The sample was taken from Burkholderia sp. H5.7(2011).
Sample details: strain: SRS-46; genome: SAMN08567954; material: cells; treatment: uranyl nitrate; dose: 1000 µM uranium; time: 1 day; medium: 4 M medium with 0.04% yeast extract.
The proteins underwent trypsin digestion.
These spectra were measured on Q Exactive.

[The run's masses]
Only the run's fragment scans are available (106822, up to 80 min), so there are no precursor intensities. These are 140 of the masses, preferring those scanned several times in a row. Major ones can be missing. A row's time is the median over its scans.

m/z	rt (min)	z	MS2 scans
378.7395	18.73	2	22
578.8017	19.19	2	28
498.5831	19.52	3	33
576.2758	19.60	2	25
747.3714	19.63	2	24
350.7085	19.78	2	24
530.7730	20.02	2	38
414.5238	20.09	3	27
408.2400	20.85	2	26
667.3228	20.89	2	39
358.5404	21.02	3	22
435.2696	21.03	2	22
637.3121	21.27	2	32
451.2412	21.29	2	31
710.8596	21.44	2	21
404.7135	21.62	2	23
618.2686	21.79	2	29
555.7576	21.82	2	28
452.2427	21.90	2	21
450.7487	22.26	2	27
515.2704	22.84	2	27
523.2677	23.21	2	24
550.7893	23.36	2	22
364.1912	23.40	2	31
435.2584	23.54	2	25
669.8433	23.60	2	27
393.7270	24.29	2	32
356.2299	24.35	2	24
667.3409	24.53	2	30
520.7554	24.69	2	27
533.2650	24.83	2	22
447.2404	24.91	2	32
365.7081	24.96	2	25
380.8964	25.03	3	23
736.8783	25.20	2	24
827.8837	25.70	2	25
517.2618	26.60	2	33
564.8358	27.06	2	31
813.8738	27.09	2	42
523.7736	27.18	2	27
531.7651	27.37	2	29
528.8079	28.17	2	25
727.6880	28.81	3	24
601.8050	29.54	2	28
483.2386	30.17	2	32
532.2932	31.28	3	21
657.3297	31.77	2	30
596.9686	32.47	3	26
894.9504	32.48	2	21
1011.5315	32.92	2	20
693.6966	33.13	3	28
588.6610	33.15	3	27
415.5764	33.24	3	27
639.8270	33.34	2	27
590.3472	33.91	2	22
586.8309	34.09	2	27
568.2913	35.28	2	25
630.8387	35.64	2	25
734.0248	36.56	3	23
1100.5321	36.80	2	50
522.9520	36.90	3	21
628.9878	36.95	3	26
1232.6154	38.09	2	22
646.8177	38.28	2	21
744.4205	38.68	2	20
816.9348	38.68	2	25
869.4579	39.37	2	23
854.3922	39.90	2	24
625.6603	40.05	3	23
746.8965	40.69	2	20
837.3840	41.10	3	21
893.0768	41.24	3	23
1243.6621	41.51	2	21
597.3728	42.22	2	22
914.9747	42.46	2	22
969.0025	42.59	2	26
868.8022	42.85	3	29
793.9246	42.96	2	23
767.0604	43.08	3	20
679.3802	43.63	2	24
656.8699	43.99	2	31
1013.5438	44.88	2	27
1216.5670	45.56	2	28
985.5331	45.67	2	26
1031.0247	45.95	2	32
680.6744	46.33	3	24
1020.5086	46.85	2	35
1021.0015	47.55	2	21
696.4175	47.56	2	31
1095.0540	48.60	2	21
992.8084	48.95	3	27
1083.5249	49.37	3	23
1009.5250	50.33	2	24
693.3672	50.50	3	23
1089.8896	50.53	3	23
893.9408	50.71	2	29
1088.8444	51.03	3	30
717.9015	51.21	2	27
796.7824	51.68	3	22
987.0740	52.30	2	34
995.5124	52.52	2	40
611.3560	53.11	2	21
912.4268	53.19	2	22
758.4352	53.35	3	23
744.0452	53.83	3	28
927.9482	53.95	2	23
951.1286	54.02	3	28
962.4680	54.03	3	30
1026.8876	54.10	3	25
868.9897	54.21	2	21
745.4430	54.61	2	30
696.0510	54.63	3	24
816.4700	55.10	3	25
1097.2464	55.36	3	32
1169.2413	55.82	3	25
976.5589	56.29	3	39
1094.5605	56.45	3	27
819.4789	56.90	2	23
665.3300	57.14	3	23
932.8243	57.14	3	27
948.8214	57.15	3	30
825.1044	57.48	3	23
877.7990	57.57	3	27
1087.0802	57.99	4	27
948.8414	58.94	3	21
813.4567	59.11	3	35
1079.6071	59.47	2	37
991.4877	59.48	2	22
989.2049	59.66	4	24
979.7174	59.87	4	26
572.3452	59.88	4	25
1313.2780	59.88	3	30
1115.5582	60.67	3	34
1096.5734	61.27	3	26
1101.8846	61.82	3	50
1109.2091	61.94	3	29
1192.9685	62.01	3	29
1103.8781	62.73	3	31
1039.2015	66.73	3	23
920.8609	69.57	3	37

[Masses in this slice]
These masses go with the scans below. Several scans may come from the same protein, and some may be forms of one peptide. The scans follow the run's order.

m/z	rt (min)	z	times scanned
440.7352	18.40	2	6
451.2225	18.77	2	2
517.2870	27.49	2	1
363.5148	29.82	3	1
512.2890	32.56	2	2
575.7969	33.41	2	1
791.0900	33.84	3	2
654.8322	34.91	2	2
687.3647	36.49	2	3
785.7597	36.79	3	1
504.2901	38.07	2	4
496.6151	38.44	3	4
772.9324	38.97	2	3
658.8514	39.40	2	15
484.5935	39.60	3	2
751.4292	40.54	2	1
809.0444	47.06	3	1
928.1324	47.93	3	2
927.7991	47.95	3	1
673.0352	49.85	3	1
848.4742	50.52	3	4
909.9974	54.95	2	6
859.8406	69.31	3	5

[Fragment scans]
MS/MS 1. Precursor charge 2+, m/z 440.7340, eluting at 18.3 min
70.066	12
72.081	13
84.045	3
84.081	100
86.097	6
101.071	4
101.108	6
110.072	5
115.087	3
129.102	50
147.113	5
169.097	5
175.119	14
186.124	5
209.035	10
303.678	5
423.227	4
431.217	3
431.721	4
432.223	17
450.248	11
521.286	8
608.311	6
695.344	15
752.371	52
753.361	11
Labelled peaks:
y1 175.119
y4 450.248
y5 521.286
y6 608.311
y7 695.344
y8 752.371
b2 186.124
b2-NH3 169.097
a1 101.108
parent-NH3(2+) 432.223
K-NH3 immonium 84.081
Assignment: KGSSAFAGR
Posterior probability: 99%

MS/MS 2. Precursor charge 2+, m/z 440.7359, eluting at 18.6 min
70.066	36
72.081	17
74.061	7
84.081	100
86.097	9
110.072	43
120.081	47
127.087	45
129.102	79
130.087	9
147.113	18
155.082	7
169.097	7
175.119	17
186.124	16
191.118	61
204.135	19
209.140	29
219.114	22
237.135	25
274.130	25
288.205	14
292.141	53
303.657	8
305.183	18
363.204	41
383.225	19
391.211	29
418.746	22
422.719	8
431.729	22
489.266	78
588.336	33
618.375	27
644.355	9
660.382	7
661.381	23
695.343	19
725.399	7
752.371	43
Labelled peaks:
y1 147.113
y2 204.135
y3 305.183
y5 489.266
y6 588.336
y7 725.399
y7(2+) 363.204
b2 155.082
b3 292.141
b4 391.211
y1-H2O 129.102
y1-NH3 130.087
y2-H2O 186.124
b3-H2O 274.130
a2 127.087
parent-NH3(2+) 431.729
HV-CO internal 209.140
HV internal 237.135
P immonium 70.066
V immonium 72.081
T immonium 74.061
K-NH3 immonium 84.081
H immonium 110.072
Assignment: GPHVPSTGK as its M+1 isotope
Posterior probability: 85%

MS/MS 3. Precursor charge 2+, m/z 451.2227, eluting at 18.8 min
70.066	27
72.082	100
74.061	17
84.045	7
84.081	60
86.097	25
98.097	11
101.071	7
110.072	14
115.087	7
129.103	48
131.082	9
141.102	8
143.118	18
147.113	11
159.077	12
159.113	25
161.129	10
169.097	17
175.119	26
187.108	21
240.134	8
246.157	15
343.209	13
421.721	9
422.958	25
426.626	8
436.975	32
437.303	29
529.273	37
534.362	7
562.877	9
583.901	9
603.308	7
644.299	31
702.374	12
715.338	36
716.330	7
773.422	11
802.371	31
Labelled peaks:
y1 175.119
y3 343.209
y5 529.273
y6 644.299
y7 715.338
y8 802.371
b2 187.108
b2-H2O 169.097
b3-H2O 240.134
a2 159.113
SA-CO internal 131.082
SA internal 159.077
P immonium 70.066
V immonium 72.082
E-H2O immonium 84.045
Assignment: VSADGEAPR
Posterior probability: 99%

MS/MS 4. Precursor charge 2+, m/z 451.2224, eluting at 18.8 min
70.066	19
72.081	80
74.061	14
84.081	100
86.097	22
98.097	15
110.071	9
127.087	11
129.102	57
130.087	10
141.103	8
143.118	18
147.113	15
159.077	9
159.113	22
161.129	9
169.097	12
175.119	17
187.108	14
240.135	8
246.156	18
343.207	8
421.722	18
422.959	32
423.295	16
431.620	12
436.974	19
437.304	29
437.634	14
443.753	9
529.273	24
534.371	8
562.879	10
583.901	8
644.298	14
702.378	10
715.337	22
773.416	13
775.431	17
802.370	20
The same precursor as scan 3 and at about the same time. The peaks in common include scan 3's b2, y1, y3, y5, y6, y7 and y8.
Labelled peaks:
y1 175.119
y3 343.207
y5 529.273
y6 644.298
y7 715.337
y8 802.370
b2 187.108
b2-H2O 169.097
b3-H2O 240.135
a2 159.113
P immonium 70.066
V immonium 72.081
Assignment: VSADGEAPR
Posterior probability: 99%

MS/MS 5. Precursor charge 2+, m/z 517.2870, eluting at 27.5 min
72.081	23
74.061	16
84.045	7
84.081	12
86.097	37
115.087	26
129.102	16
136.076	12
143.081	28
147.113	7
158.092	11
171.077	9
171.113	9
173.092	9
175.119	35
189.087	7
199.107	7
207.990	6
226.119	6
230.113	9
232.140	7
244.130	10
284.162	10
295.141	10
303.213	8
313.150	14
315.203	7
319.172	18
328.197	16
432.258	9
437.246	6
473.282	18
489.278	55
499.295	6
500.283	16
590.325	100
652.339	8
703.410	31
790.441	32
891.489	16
Labelled peaks:
y1 175.119
y2 232.140
y3 319.172
y4 432.258
y5 489.278
y6 590.325
y7 703.410
y8 790.441
y9 891.489
b2 143.081
b3 244.130
y1-NH3 158.092
y9-H2O(2+) 437.246
b3-H2O 226.119
b4-H2O 313.150
a2 115.087
TS-H2O internal 171.077
GI internal 171.113
AT internal 173.092
TS internal 189.087
T immonium 74.061
L/I immonium 86.097
Assignment: AATSLTGISGR
Posterior probability: 99%

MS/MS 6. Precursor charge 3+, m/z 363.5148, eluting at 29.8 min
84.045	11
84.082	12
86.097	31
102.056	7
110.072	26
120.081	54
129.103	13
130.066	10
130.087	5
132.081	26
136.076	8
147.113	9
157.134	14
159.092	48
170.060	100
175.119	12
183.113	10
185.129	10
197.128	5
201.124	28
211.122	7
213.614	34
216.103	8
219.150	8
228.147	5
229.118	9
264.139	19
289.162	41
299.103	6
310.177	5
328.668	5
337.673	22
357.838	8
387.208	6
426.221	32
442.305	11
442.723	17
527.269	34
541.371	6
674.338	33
Labelled peaks:
y1 175.119
y3 289.162
y4 426.221
y4(2+) 213.614
y5 527.269
y5(2+) 264.139
y6 674.338
y6(2+) 337.673
y7(2+) 387.208
y6-H2O(2+) 328.668
y8-H2O(2+) 442.723
parent-NH3(3+) 357.838
EV-CO internal 201.124
EV internal 229.118
E-H2O immonium 84.045
E immonium 102.056
H immonium 110.072
F immonium 120.081
W immonium 159.092
Assignment: WEVFTHGGR
Posterior probability: 99%

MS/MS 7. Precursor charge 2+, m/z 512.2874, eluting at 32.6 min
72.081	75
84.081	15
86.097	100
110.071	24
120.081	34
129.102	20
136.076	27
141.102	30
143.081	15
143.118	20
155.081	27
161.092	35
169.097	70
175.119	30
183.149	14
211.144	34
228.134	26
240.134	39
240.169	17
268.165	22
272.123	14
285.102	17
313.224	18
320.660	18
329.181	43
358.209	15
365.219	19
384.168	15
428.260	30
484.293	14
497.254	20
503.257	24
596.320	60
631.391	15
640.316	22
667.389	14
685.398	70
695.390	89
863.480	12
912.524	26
Labelled peaks:
y2 161.092
y4 329.181
b2 285.102
b3 384.168
b4 497.254
b5 596.320
b6 695.390
b8 863.480
y2-H2O 143.081
b6-CH4SO 631.391
PAA internal 240.134
VPA internal 268.165
V immonium 72.081
L/I immonium 86.097
H immonium 110.071
Assignment: HM(+15.99)VIVVPAAA
Posterior probability: 99%

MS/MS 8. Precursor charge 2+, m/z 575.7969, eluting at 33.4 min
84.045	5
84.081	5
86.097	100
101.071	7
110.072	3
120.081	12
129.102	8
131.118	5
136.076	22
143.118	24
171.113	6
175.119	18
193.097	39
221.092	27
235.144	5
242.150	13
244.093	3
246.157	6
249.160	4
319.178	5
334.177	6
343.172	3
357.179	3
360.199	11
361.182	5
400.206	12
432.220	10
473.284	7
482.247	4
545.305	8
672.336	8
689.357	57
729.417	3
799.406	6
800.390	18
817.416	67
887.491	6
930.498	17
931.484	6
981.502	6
Labelled peaks:
y1 175.119
y2 246.157
y3 360.199
y4 473.284
y6 689.357
y7 817.416
y8 930.498
b2 221.092
b3 334.177
y3-NH3 343.172
y6-NH3 672.336
y7-H2O 799.406
y7-NH3 800.390
y7-H2O(2+) 400.206
a2 193.097
IQ internal 242.150
QD internal 244.093
IQD internal 357.179
Q-NH3 immonium 84.045
L/I immonium 86.097
Q immonium 101.071
Y immonium 136.076
Assignment: GYIQDTLNAR
Posterior probability: 99%

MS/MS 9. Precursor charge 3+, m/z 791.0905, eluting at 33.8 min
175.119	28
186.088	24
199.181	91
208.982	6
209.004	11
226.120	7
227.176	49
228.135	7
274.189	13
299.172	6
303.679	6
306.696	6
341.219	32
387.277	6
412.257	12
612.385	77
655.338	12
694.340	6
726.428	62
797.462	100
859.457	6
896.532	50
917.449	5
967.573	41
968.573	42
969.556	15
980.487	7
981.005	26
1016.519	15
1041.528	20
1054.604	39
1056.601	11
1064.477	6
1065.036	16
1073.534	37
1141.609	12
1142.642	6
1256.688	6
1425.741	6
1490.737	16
Labelled peaks:
y1 175.119
y2 274.189
y3 387.277
y5 612.385
y5(2+) 306.696
y6 726.428
y7 797.462
y8 896.532
y9 967.573
y10 1054.604
b2 227.176
b3 341.219
b4 412.257
b7 655.338
y14-CH4SO 1425.741
a2 199.181
NA internal 186.088
PQ internal 226.120
LN internal 228.135
LNA internal 299.172
y9+i 968.573
Assignment: LLNAGADKVSM(+15.99)NSSAVANPQLVR
Posterior probability: 99%

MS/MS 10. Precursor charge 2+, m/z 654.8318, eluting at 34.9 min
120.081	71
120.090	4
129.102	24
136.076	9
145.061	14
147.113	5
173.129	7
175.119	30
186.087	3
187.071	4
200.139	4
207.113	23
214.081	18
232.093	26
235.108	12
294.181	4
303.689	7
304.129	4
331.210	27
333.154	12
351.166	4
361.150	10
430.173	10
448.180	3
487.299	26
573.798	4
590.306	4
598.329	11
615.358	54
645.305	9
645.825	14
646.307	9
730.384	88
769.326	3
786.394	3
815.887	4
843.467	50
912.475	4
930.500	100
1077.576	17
Labelled peaks:
y1 175.119
y3 331.210
y5 487.299
y6 615.358
y7 730.384
y8 843.467
y9 930.500
y10 1077.576
b2 145.061
b3 232.093
y6-NH3 598.329
y11-H2O(2+) 573.798
b3-H2O 214.081
b4-H2O 361.150
b5-H2O 448.180
parent-H2O(2+) 645.825
QG internal 186.087
SF-CO internal 207.113
SF internal 235.108
F immonium 120.081
Assignment: SGSFSIDQGVGVR
Posterior probability: 99%

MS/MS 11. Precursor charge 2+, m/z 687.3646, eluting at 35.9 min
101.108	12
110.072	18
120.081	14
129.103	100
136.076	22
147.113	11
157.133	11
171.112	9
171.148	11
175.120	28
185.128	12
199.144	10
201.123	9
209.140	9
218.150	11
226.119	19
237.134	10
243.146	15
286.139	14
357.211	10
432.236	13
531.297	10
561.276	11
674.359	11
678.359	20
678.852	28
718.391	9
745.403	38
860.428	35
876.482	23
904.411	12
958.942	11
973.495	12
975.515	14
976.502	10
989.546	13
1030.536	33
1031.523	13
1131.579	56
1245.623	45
Labelled peaks:
y1 175.120
y3 432.236
y4 561.276
y5 674.359
y6 745.403
y7 860.428
y8 973.495
y9 1030.536
y10 1131.579
y11 1245.623
b2 243.146
b2-NH3 226.119
a1 101.108
parent-H2O(2+) 678.359
parent-NH3(2+) 678.852
AI-CO internal 157.133
GL internal 171.112
AI internal 185.128
GLD internal 286.139
Assignment: KNTGLDAIEWAR
Posterior probability: 99%

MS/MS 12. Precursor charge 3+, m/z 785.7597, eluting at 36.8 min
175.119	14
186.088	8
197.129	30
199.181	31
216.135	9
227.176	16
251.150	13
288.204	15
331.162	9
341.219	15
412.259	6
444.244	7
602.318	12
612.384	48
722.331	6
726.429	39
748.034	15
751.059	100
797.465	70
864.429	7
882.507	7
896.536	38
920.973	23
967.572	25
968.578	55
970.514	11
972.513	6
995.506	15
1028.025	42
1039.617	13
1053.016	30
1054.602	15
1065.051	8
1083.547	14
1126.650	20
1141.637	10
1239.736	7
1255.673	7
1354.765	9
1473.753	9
Relative to scan 9, this peptide measures about 15.99 Da lighter. Recurring here: scan 9's b4, y1, y5, y6, y7, y8, y9 and y10.
Labelled peaks:
y1 175.119
y5 612.384
y6 726.429
y7 797.465
y8 896.536
y9 967.572
y10 1054.602
y11 1141.637
y12 1255.673
y14 1473.753
y19(2+) 972.513
y21(2+) 1065.051
b2 227.176
b3 341.219
b4 412.259
b9 882.507
b19(2+) 920.973
b11-NH3 1083.547
a2 199.181
NA internal 186.088
Assignment: LLNAGADKVSMNSSAVANPQLVR
Posterior probability: 99%

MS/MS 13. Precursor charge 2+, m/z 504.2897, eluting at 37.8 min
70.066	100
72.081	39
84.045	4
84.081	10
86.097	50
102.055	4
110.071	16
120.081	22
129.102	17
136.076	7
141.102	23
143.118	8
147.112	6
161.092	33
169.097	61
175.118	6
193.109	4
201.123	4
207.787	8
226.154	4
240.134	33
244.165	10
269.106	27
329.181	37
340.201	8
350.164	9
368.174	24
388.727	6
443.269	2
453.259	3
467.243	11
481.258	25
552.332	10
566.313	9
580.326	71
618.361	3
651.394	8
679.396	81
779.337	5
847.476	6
Against scan 7, this peptide measures about 16.00 Da lighter. Shared peaks include that scan's y2 and y4. Shifted by that mass: that scan's b2 to 269.106, b3 to 368.174, b4 to 481.258, b5 to 580.326, b6 to 679.396.
Labelled peaks:
y2 161.092
y4 329.181
b2 269.106
b3 368.174
b4 481.258
b5 580.326
b6 679.396
b6(2+) 340.201
b7(2+) 388.727
b8 847.476
b3-H2O 350.164
a5 552.332
PA-CO internal 141.102
PA internal 169.097
PAA internal 240.134
MVIV internal 443.269
P immonium 70.066
V immonium 72.081
L/I immonium 86.097
H immonium 110.071
Assignment: HMVIVVPAAA
Posterior probability: 99%

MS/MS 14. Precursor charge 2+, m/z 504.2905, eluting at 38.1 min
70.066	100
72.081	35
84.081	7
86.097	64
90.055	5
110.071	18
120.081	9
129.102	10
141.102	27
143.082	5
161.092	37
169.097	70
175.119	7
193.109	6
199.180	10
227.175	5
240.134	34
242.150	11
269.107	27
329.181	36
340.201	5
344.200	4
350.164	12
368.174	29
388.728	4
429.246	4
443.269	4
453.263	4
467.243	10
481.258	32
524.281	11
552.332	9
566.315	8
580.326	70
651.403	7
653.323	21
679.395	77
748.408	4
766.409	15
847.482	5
The same precursor as scan 13 and at about the same time. The peaks in common include scan 13's b4, b5, b6, b6(2+), b7(2+), b8, y2 and y4.
Labelled peaks:
y1 90.055
y2 161.092
y4 329.181
b2 269.107
b3 368.174
b4 481.258
b5 580.326
b6 679.395
b6(2+) 340.201
b7(2+) 388.728
b8 847.482
y2-H2O 143.082
b3-H2O 350.164
a4 453.263
a5 552.332
a6 651.403
PA-CO internal 141.102
PA internal 169.097
PAA internal 240.134
MVI internal 344.200
MVIV internal 443.269
P immonium 70.066
V immonium 72.081
L/I immonium 86.097
H immonium 110.071
Assignment: HMVIVVPAAA
Posterior probability: 99%

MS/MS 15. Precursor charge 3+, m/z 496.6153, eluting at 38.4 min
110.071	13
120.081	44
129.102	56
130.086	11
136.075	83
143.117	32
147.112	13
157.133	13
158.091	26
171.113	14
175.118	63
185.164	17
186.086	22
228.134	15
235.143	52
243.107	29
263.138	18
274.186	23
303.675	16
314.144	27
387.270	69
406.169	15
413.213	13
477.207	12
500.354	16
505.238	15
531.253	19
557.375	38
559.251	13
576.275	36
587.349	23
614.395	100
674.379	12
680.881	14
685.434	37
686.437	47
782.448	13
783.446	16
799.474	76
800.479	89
Labelled peaks:
y1 175.118
y2 274.186
y3 387.270
y4 500.354
y5 557.375
y6 614.395
y7 685.434
y8 799.474
b2 263.138
b5 505.238
b6 576.275
y1-NH3 158.091
y8-NH3 782.448
b6-NH3 559.251
a2 235.143
GI-CO internal 143.117
GI internal 171.113
GQ internal 186.086
IN internal 228.134
GGQ internal 243.107
GGQA internal 314.144
YGGQ internal 406.169
Y immonium 136.075
Assignment: VYGGQAINAGGIIVR
Posterior probability: 99%

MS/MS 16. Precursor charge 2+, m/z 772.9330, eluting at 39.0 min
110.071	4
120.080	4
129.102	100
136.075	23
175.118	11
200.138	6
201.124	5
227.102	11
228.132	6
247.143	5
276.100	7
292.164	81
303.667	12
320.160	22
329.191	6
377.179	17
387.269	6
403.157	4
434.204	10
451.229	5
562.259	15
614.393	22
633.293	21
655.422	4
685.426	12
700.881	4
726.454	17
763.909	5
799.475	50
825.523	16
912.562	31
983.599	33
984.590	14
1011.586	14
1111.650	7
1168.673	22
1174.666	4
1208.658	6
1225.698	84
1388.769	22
Against scan 15, the neutral mass is about 57.03 Da heavier. The peaks in common include that scan's y1, y3, y6, y7 and y8. Moved by the same mass: scan 15's b2 to 320.160, b5 to 562.259, b6 to 633.293.
Labelled peaks:
y1 175.118
y3 387.269
y6 614.393
y7 685.426
y8 799.475
y9 912.562
y10 983.599
y11 1111.650
y12 1168.673
y13 1225.698
y14 1388.769
b2 320.160
b3 377.179
b4 434.204
b5 562.259
b6 633.293
y13-NH3 1208.658
a1 129.102
a2 292.164
IN-CO internal 200.138
IN internal 228.132
Y immonium 136.075
Assignment: (+57.02)-VYGGQAINAGGIIVR
Posterior probability: 85%

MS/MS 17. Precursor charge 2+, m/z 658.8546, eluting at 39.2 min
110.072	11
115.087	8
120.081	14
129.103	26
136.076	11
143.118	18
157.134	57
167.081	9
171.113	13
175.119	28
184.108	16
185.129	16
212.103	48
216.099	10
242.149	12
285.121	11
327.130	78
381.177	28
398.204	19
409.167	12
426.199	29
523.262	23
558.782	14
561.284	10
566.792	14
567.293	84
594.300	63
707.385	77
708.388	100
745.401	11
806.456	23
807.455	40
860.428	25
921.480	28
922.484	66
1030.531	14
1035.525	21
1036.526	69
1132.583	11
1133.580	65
Labelled peaks:
y1 175.119
y4 561.284
y6 745.401
y7 860.428
y9 1030.531
Assignment: KGTGLDAIEWAR
Posterior probability: 90%

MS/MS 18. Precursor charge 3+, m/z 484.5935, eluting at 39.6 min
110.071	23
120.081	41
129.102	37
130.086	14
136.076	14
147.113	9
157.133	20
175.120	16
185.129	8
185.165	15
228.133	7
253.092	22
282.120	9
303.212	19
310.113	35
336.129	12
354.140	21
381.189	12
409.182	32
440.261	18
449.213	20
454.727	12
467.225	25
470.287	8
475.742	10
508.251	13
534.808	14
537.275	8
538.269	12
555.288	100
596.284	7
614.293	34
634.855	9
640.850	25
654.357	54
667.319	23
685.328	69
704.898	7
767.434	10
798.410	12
Labelled peaks:
y1 147.113
y4 440.261
y5 555.288
y6 654.357
y7 767.434
b2 253.092
b3 354.140
b4 467.225
b5 614.293
b6 685.328
b7 798.410
y1-H2O 129.102
y1-NH3 130.086
y5-H2O 537.275
b3-H2O 336.129
b4-H2O 449.213
b5-H2O 596.284
b6-H2O 667.319
AL-CO internal 157.133
AL internal 185.129
DGH internal 310.113
VDGH internal 409.182
H immonium 110.071
F immonium 120.081
Assignment: DHTLFALVDGHVK
Posterior probability: 99%

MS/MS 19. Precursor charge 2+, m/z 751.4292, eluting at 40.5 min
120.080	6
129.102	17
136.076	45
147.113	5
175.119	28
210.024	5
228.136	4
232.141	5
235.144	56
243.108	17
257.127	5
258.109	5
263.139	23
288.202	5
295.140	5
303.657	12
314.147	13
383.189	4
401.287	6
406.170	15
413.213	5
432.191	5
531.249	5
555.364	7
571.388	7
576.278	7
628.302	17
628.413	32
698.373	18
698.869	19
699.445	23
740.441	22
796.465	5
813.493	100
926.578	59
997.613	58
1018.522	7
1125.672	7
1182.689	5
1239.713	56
Labelled peaks:
y2 288.202
y3 401.287
y5 571.388
y6 628.413
y7 699.445
y8 813.493
y9 926.578
y10 997.613
y11 1125.672
y12 1182.689
y13 1239.713
b2 263.139
b6 576.278
y8-NH3 796.465
a2 235.144
IN internal 228.136
GGQ internal 243.108
GGQA internal 314.147
YGGQ internal 406.170
Y immonium 136.076
Assignment: VYGGQAINAGGIIVR(+14.02)
Posterior probability: 40%

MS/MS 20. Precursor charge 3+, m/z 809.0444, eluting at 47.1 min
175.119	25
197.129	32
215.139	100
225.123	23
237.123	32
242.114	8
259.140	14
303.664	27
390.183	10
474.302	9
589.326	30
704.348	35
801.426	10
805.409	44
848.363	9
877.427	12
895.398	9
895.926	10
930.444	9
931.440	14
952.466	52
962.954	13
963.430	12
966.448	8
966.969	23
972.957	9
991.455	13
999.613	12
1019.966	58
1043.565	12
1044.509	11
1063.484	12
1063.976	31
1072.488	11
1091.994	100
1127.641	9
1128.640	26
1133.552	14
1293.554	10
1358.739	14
Labelled peaks:
y1 175.119
y4 474.302
y5 589.326
y6 704.348
y7 805.409
y8 952.466
y14(2+) 877.427
y17(2+) 962.954
y18(2+) 991.455
y19(2+) 1019.966
y20(2+) 1063.484
y21(2+) 1091.994
b2-H2O 225.123
b12-H2O 1072.488
b14-NH3 1293.554
a2 215.139
Assignment: EIGSGGGGGRFDYGYFTDDVLSR
Posterior probability: 99%

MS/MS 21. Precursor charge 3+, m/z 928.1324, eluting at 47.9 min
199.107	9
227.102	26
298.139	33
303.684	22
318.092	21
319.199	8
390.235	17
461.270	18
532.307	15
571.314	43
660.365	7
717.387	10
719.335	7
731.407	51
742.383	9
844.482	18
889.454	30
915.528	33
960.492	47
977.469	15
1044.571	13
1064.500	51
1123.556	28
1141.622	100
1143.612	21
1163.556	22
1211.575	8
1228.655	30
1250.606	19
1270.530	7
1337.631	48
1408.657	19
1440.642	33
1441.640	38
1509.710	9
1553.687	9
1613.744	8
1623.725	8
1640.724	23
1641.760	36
Labelled peaks:
y3 319.199
y4 390.235
y5 461.270
y6 532.307
y7 660.365
y8 731.407
y9 844.482
y10 915.528
y11 1044.571
y12 1141.622
y12(2+) 571.314
y13 1228.655
b8 742.383
b9 889.454
b10 960.492
b11 1123.556
b14 1440.642
b16-NH3 1623.725
PE-CO internal 199.107
PE internal 227.102
PEA internal 298.139
SDD internal 318.092
b14+i 1441.640
Assignment: AVAGDRTAFAYSDDLSPEAIAQAAAATK as its M+1 isotope
Posterior probability: 99%

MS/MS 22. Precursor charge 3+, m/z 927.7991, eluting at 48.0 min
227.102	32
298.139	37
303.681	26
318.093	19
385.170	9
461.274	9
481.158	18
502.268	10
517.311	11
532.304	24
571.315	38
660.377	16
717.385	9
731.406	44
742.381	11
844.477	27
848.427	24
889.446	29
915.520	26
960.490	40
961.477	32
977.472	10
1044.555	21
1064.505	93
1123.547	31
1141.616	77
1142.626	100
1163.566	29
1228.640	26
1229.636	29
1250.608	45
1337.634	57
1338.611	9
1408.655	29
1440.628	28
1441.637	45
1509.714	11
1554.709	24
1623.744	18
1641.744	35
Labelled peaks:
y5 461.274
y6 532.304
y7 660.377
y8 731.406
y9 844.477
y10 915.520
y11 1044.555
y12 1141.616
y12(2+) 571.315
y13 1228.640
b8 742.381
b9 889.446
b10 960.490
b11 1123.547
b14 1440.628
b16-NH3 1623.744
PEA internal 298.139
SDD internal 318.093
SPEA internal 385.170
YSDD internal 481.158
y12+i 1142.626
y13+i 1229.636
b14+i 1441.637
Assignment: AVAGDRTAFAYSDDLSPEAIAQAAAATK
Posterior probability: 99%

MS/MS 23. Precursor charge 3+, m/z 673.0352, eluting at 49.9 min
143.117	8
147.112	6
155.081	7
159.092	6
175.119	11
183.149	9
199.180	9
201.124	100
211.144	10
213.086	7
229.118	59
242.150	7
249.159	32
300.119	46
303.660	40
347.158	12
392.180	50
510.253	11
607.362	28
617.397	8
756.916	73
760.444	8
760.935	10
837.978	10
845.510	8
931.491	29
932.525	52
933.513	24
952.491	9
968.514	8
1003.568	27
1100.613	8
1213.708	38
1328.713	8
Labelled peaks:
y1 147.112
y6 617.397
y8 845.510
y10 1003.568
y12 1213.708
y12(2+) 607.362
y15(2+) 756.916
b2 229.118
b3 392.180
a2 201.124
LP-CO internal 183.149
LP internal 211.144
DP internal 213.086
PSD internal 300.119
PSDPL internal 510.253
Assignment: DLYLPSDPLASLDATAKVK
Posterior probability: 99%

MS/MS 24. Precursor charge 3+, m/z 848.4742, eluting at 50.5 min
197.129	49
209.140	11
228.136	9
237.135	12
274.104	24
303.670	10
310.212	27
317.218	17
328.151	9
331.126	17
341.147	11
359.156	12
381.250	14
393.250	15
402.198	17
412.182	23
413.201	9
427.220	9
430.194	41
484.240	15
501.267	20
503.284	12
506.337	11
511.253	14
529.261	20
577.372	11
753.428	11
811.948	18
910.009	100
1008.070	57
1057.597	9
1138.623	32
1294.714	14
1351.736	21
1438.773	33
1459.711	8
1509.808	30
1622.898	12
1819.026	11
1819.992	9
Labelled peaks:
y3 317.218
y5 503.284
y7 753.428
y11 1138.623
y13 1294.714
y14 1351.736
y15 1438.773
y16 1509.808
y17 1622.898
y17(2+) 811.948
y19 1819.026
y19(2+) 910.009
y21(2+) 1008.070
y22(2+) 1057.597
b4 359.156
b5 430.194
b6 529.261
b4-H2O 341.147
b5-H2O 412.182
b6-H2O 511.253
a5 402.198
a6 501.267
VP internal 197.129
SDA internal 274.104
PVI internal 310.212
PVIA internal 381.250
VPVP internal 393.250
PVPVI internal 506.337
PVPVIA internal 577.372
Assignment: GVSDAVPVPVIASGGVGSLQHLADGIK
Posterior probability: 90%

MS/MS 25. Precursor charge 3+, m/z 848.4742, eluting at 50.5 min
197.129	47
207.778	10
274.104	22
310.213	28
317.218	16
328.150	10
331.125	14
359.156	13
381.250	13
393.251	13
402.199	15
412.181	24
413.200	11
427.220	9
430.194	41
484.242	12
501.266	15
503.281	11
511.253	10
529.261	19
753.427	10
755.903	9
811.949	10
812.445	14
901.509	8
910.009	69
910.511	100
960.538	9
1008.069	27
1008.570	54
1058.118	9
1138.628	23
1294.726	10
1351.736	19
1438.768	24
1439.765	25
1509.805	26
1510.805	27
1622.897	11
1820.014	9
The same precursor as scan 24 and at about the same time. Shared peaks include that scan's y11, y14, y15, y16, y17, y17(2+), y19(2+) and y21(2+).
Labelled peaks:
y3 317.218
y5 503.281
y7 753.427
y11 1138.628
y14 1351.736
y15 1438.768
y16 1509.805
y17 1622.897
y17(2+) 811.949
y19(2+) 910.009
y21(2+) 1008.069
b4 359.156
b5 430.194
b6 529.261
b5-H2O 412.181
b6-H2O 511.253
a5 402.199
a6 501.266
VP internal 197.129
SDA internal 274.104
PVI internal 310.213
PVIA internal 381.250
VPVP internal 393.251
y17(2+)+i 812.445
y19(2+)+i 910.511
y21(2+)+i 1008.570
y15+i 1439.765
y16+i 1510.805
Assignment: GVSDAVPVPVIASGGVGSLQHLADGIK
Posterior probability: 90%

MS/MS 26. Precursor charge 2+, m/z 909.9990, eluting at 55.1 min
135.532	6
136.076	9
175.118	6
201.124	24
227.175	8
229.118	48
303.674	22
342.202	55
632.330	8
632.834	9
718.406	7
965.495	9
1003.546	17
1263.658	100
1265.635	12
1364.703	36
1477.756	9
Labelled peaks:
y1 175.118
y6 718.406
y9 1003.546
y11 1263.658
y11(2+) 632.330
y12 1364.703
b2 229.118
b3 342.202
a2 201.124
IL internal 227.175
Y immonium 136.076
y11(2+)+i 632.834
Assignment: DILLTPYGLDESLLTR
Posterior probability: 90%

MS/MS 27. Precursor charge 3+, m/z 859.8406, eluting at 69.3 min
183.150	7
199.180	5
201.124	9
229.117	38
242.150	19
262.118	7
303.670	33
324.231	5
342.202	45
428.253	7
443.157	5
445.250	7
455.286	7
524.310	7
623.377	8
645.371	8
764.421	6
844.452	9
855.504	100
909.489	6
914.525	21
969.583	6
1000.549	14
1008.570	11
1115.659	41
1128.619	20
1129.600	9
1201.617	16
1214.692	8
Labelled peaks:
y5 445.250
y7 645.371
y9 855.504
y9(2+) 428.253
y11 1115.659
b2 229.117
b3 342.202
b4 455.286
a2 201.124
AVA internal 242.150
PIIEA internal 524.310
PIIEAV internal 623.377
Assignment: DLILPIIEAVASQVFIPLTVGGGVR
Posterior probability: 90%

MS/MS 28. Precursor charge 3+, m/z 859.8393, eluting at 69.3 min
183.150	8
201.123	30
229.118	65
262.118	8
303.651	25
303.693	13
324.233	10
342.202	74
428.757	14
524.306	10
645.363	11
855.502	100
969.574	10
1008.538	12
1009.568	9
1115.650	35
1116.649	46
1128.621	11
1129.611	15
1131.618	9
The same precursor as scan 27 and at about the same time. The peaks in common include scan 27's b2, b3, y7, y9 and y11.
Labelled peaks:
y7 645.363
y9 855.502
y11 1115.650
b2 229.118
b3 342.202
a2 201.123
PIIEA internal 524.306
y11+i 1116.649
Assignment: DLILPIIEAVASQVFIPLTVGGGVR
Posterior probability: 60%

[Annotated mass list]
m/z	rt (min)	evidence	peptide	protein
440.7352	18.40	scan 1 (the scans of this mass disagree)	KGSSAFAGR	Modulator of DNA gyrase family protein (A0AA89CJ87)
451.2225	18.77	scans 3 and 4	VSADGEAPR	hisF
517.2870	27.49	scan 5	AATSLTGISGR	Modulator of DNA gyrase family protein (A0AA89CJ87)
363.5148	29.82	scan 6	WEVFTHGGR	hisF
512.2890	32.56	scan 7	HM(+15.99)VIVVPAAA	rpmA
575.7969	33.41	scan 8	GYIQDTLNAR	Modulator of DNA gyrase family protein (A0AA89CJ87)
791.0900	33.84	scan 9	LLNAGADKVSM(+15.99)NSSAVANPQLVR	hisF
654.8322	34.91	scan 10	SGSFSIDQGVGVR	Modulator of DNA gyrase family protein (A0AA89CJ87)
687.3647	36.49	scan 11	KNTGLDAIEWAR	a variant or close relative of hisF
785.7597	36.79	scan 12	LLNAGADKVSMNSSAVANPQLVR	hisF
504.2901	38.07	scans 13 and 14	HMVIVVPAAA	rpmA
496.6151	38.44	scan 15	VYGGQAINAGGIIVR	rpmA
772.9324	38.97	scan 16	(+57.02)-VYGGQAINAGGIIVR	rpmA
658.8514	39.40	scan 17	KGTGLDAIEWAR	hisF
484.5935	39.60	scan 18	DHTLFALVDGHVK	rpmA
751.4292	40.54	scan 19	VYGGQAINAGGIIVR(+14.02) (only a guess)	rpmA, if the peptide is right
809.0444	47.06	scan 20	EIGSGGGGGRFDYGYFTDDVLSR	a variant or close relative of Modulator of DNA gyrase family protein (A0AA89CJ87)
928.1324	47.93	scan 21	AVAGDRTAFAYSDDLSPEAIAQAAAATK as its M+1 isotope	Modulator of DNA gyrase family protein (A0AA89CJ87)
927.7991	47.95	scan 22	AVAGDRTAFAYSDDLSPEAIAQAAAATK	Modulator of DNA gyrase family protein (A0AA89CJ87)
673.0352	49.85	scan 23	DLYLPSDPLASLDATAKVK	Modulator of DNA gyrase family protein (A0AA89CJ87)
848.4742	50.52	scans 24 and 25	GVSDAVPVPVIASGGVGSLQHLADGIK	hisF
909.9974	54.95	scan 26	DILLTPYGLDESLLTR	Modulator of DNA gyrase family protein (A0AA89CJ87)
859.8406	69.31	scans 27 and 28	DLILPIIEAVASQVFIPLTVGGGVR	hisF

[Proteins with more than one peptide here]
- Scans 1, 5, 8, 10, 20, 21, 22, 23 and 26: 8 peptides of Modulator of DNA gyrase family protein (DM43_2557, A0AA89CJ87, Burkholderia cepacia) or of its close relatives.
- Scans 3, 4, 6, 9, 11, 12, 17, 24, 25 and 27: 7 peptides of Imidazole glycerol phosphate synthase subunit HisF (hisF, A0AAW3N4X0, Burkholderia ubonensis) or of its close relatives. Scan 28 may belong here too.
- Scans 7, 13, 14, 15, 16 and 18: 3 peptides of Large ribosomal subunit protein bL27 (rpmA, A0A106K454, Burkholderia ubonensis). These scans cover residues 25-39, 56-68 and 78-87 of its 87 residues. Scan 19 may belong here too.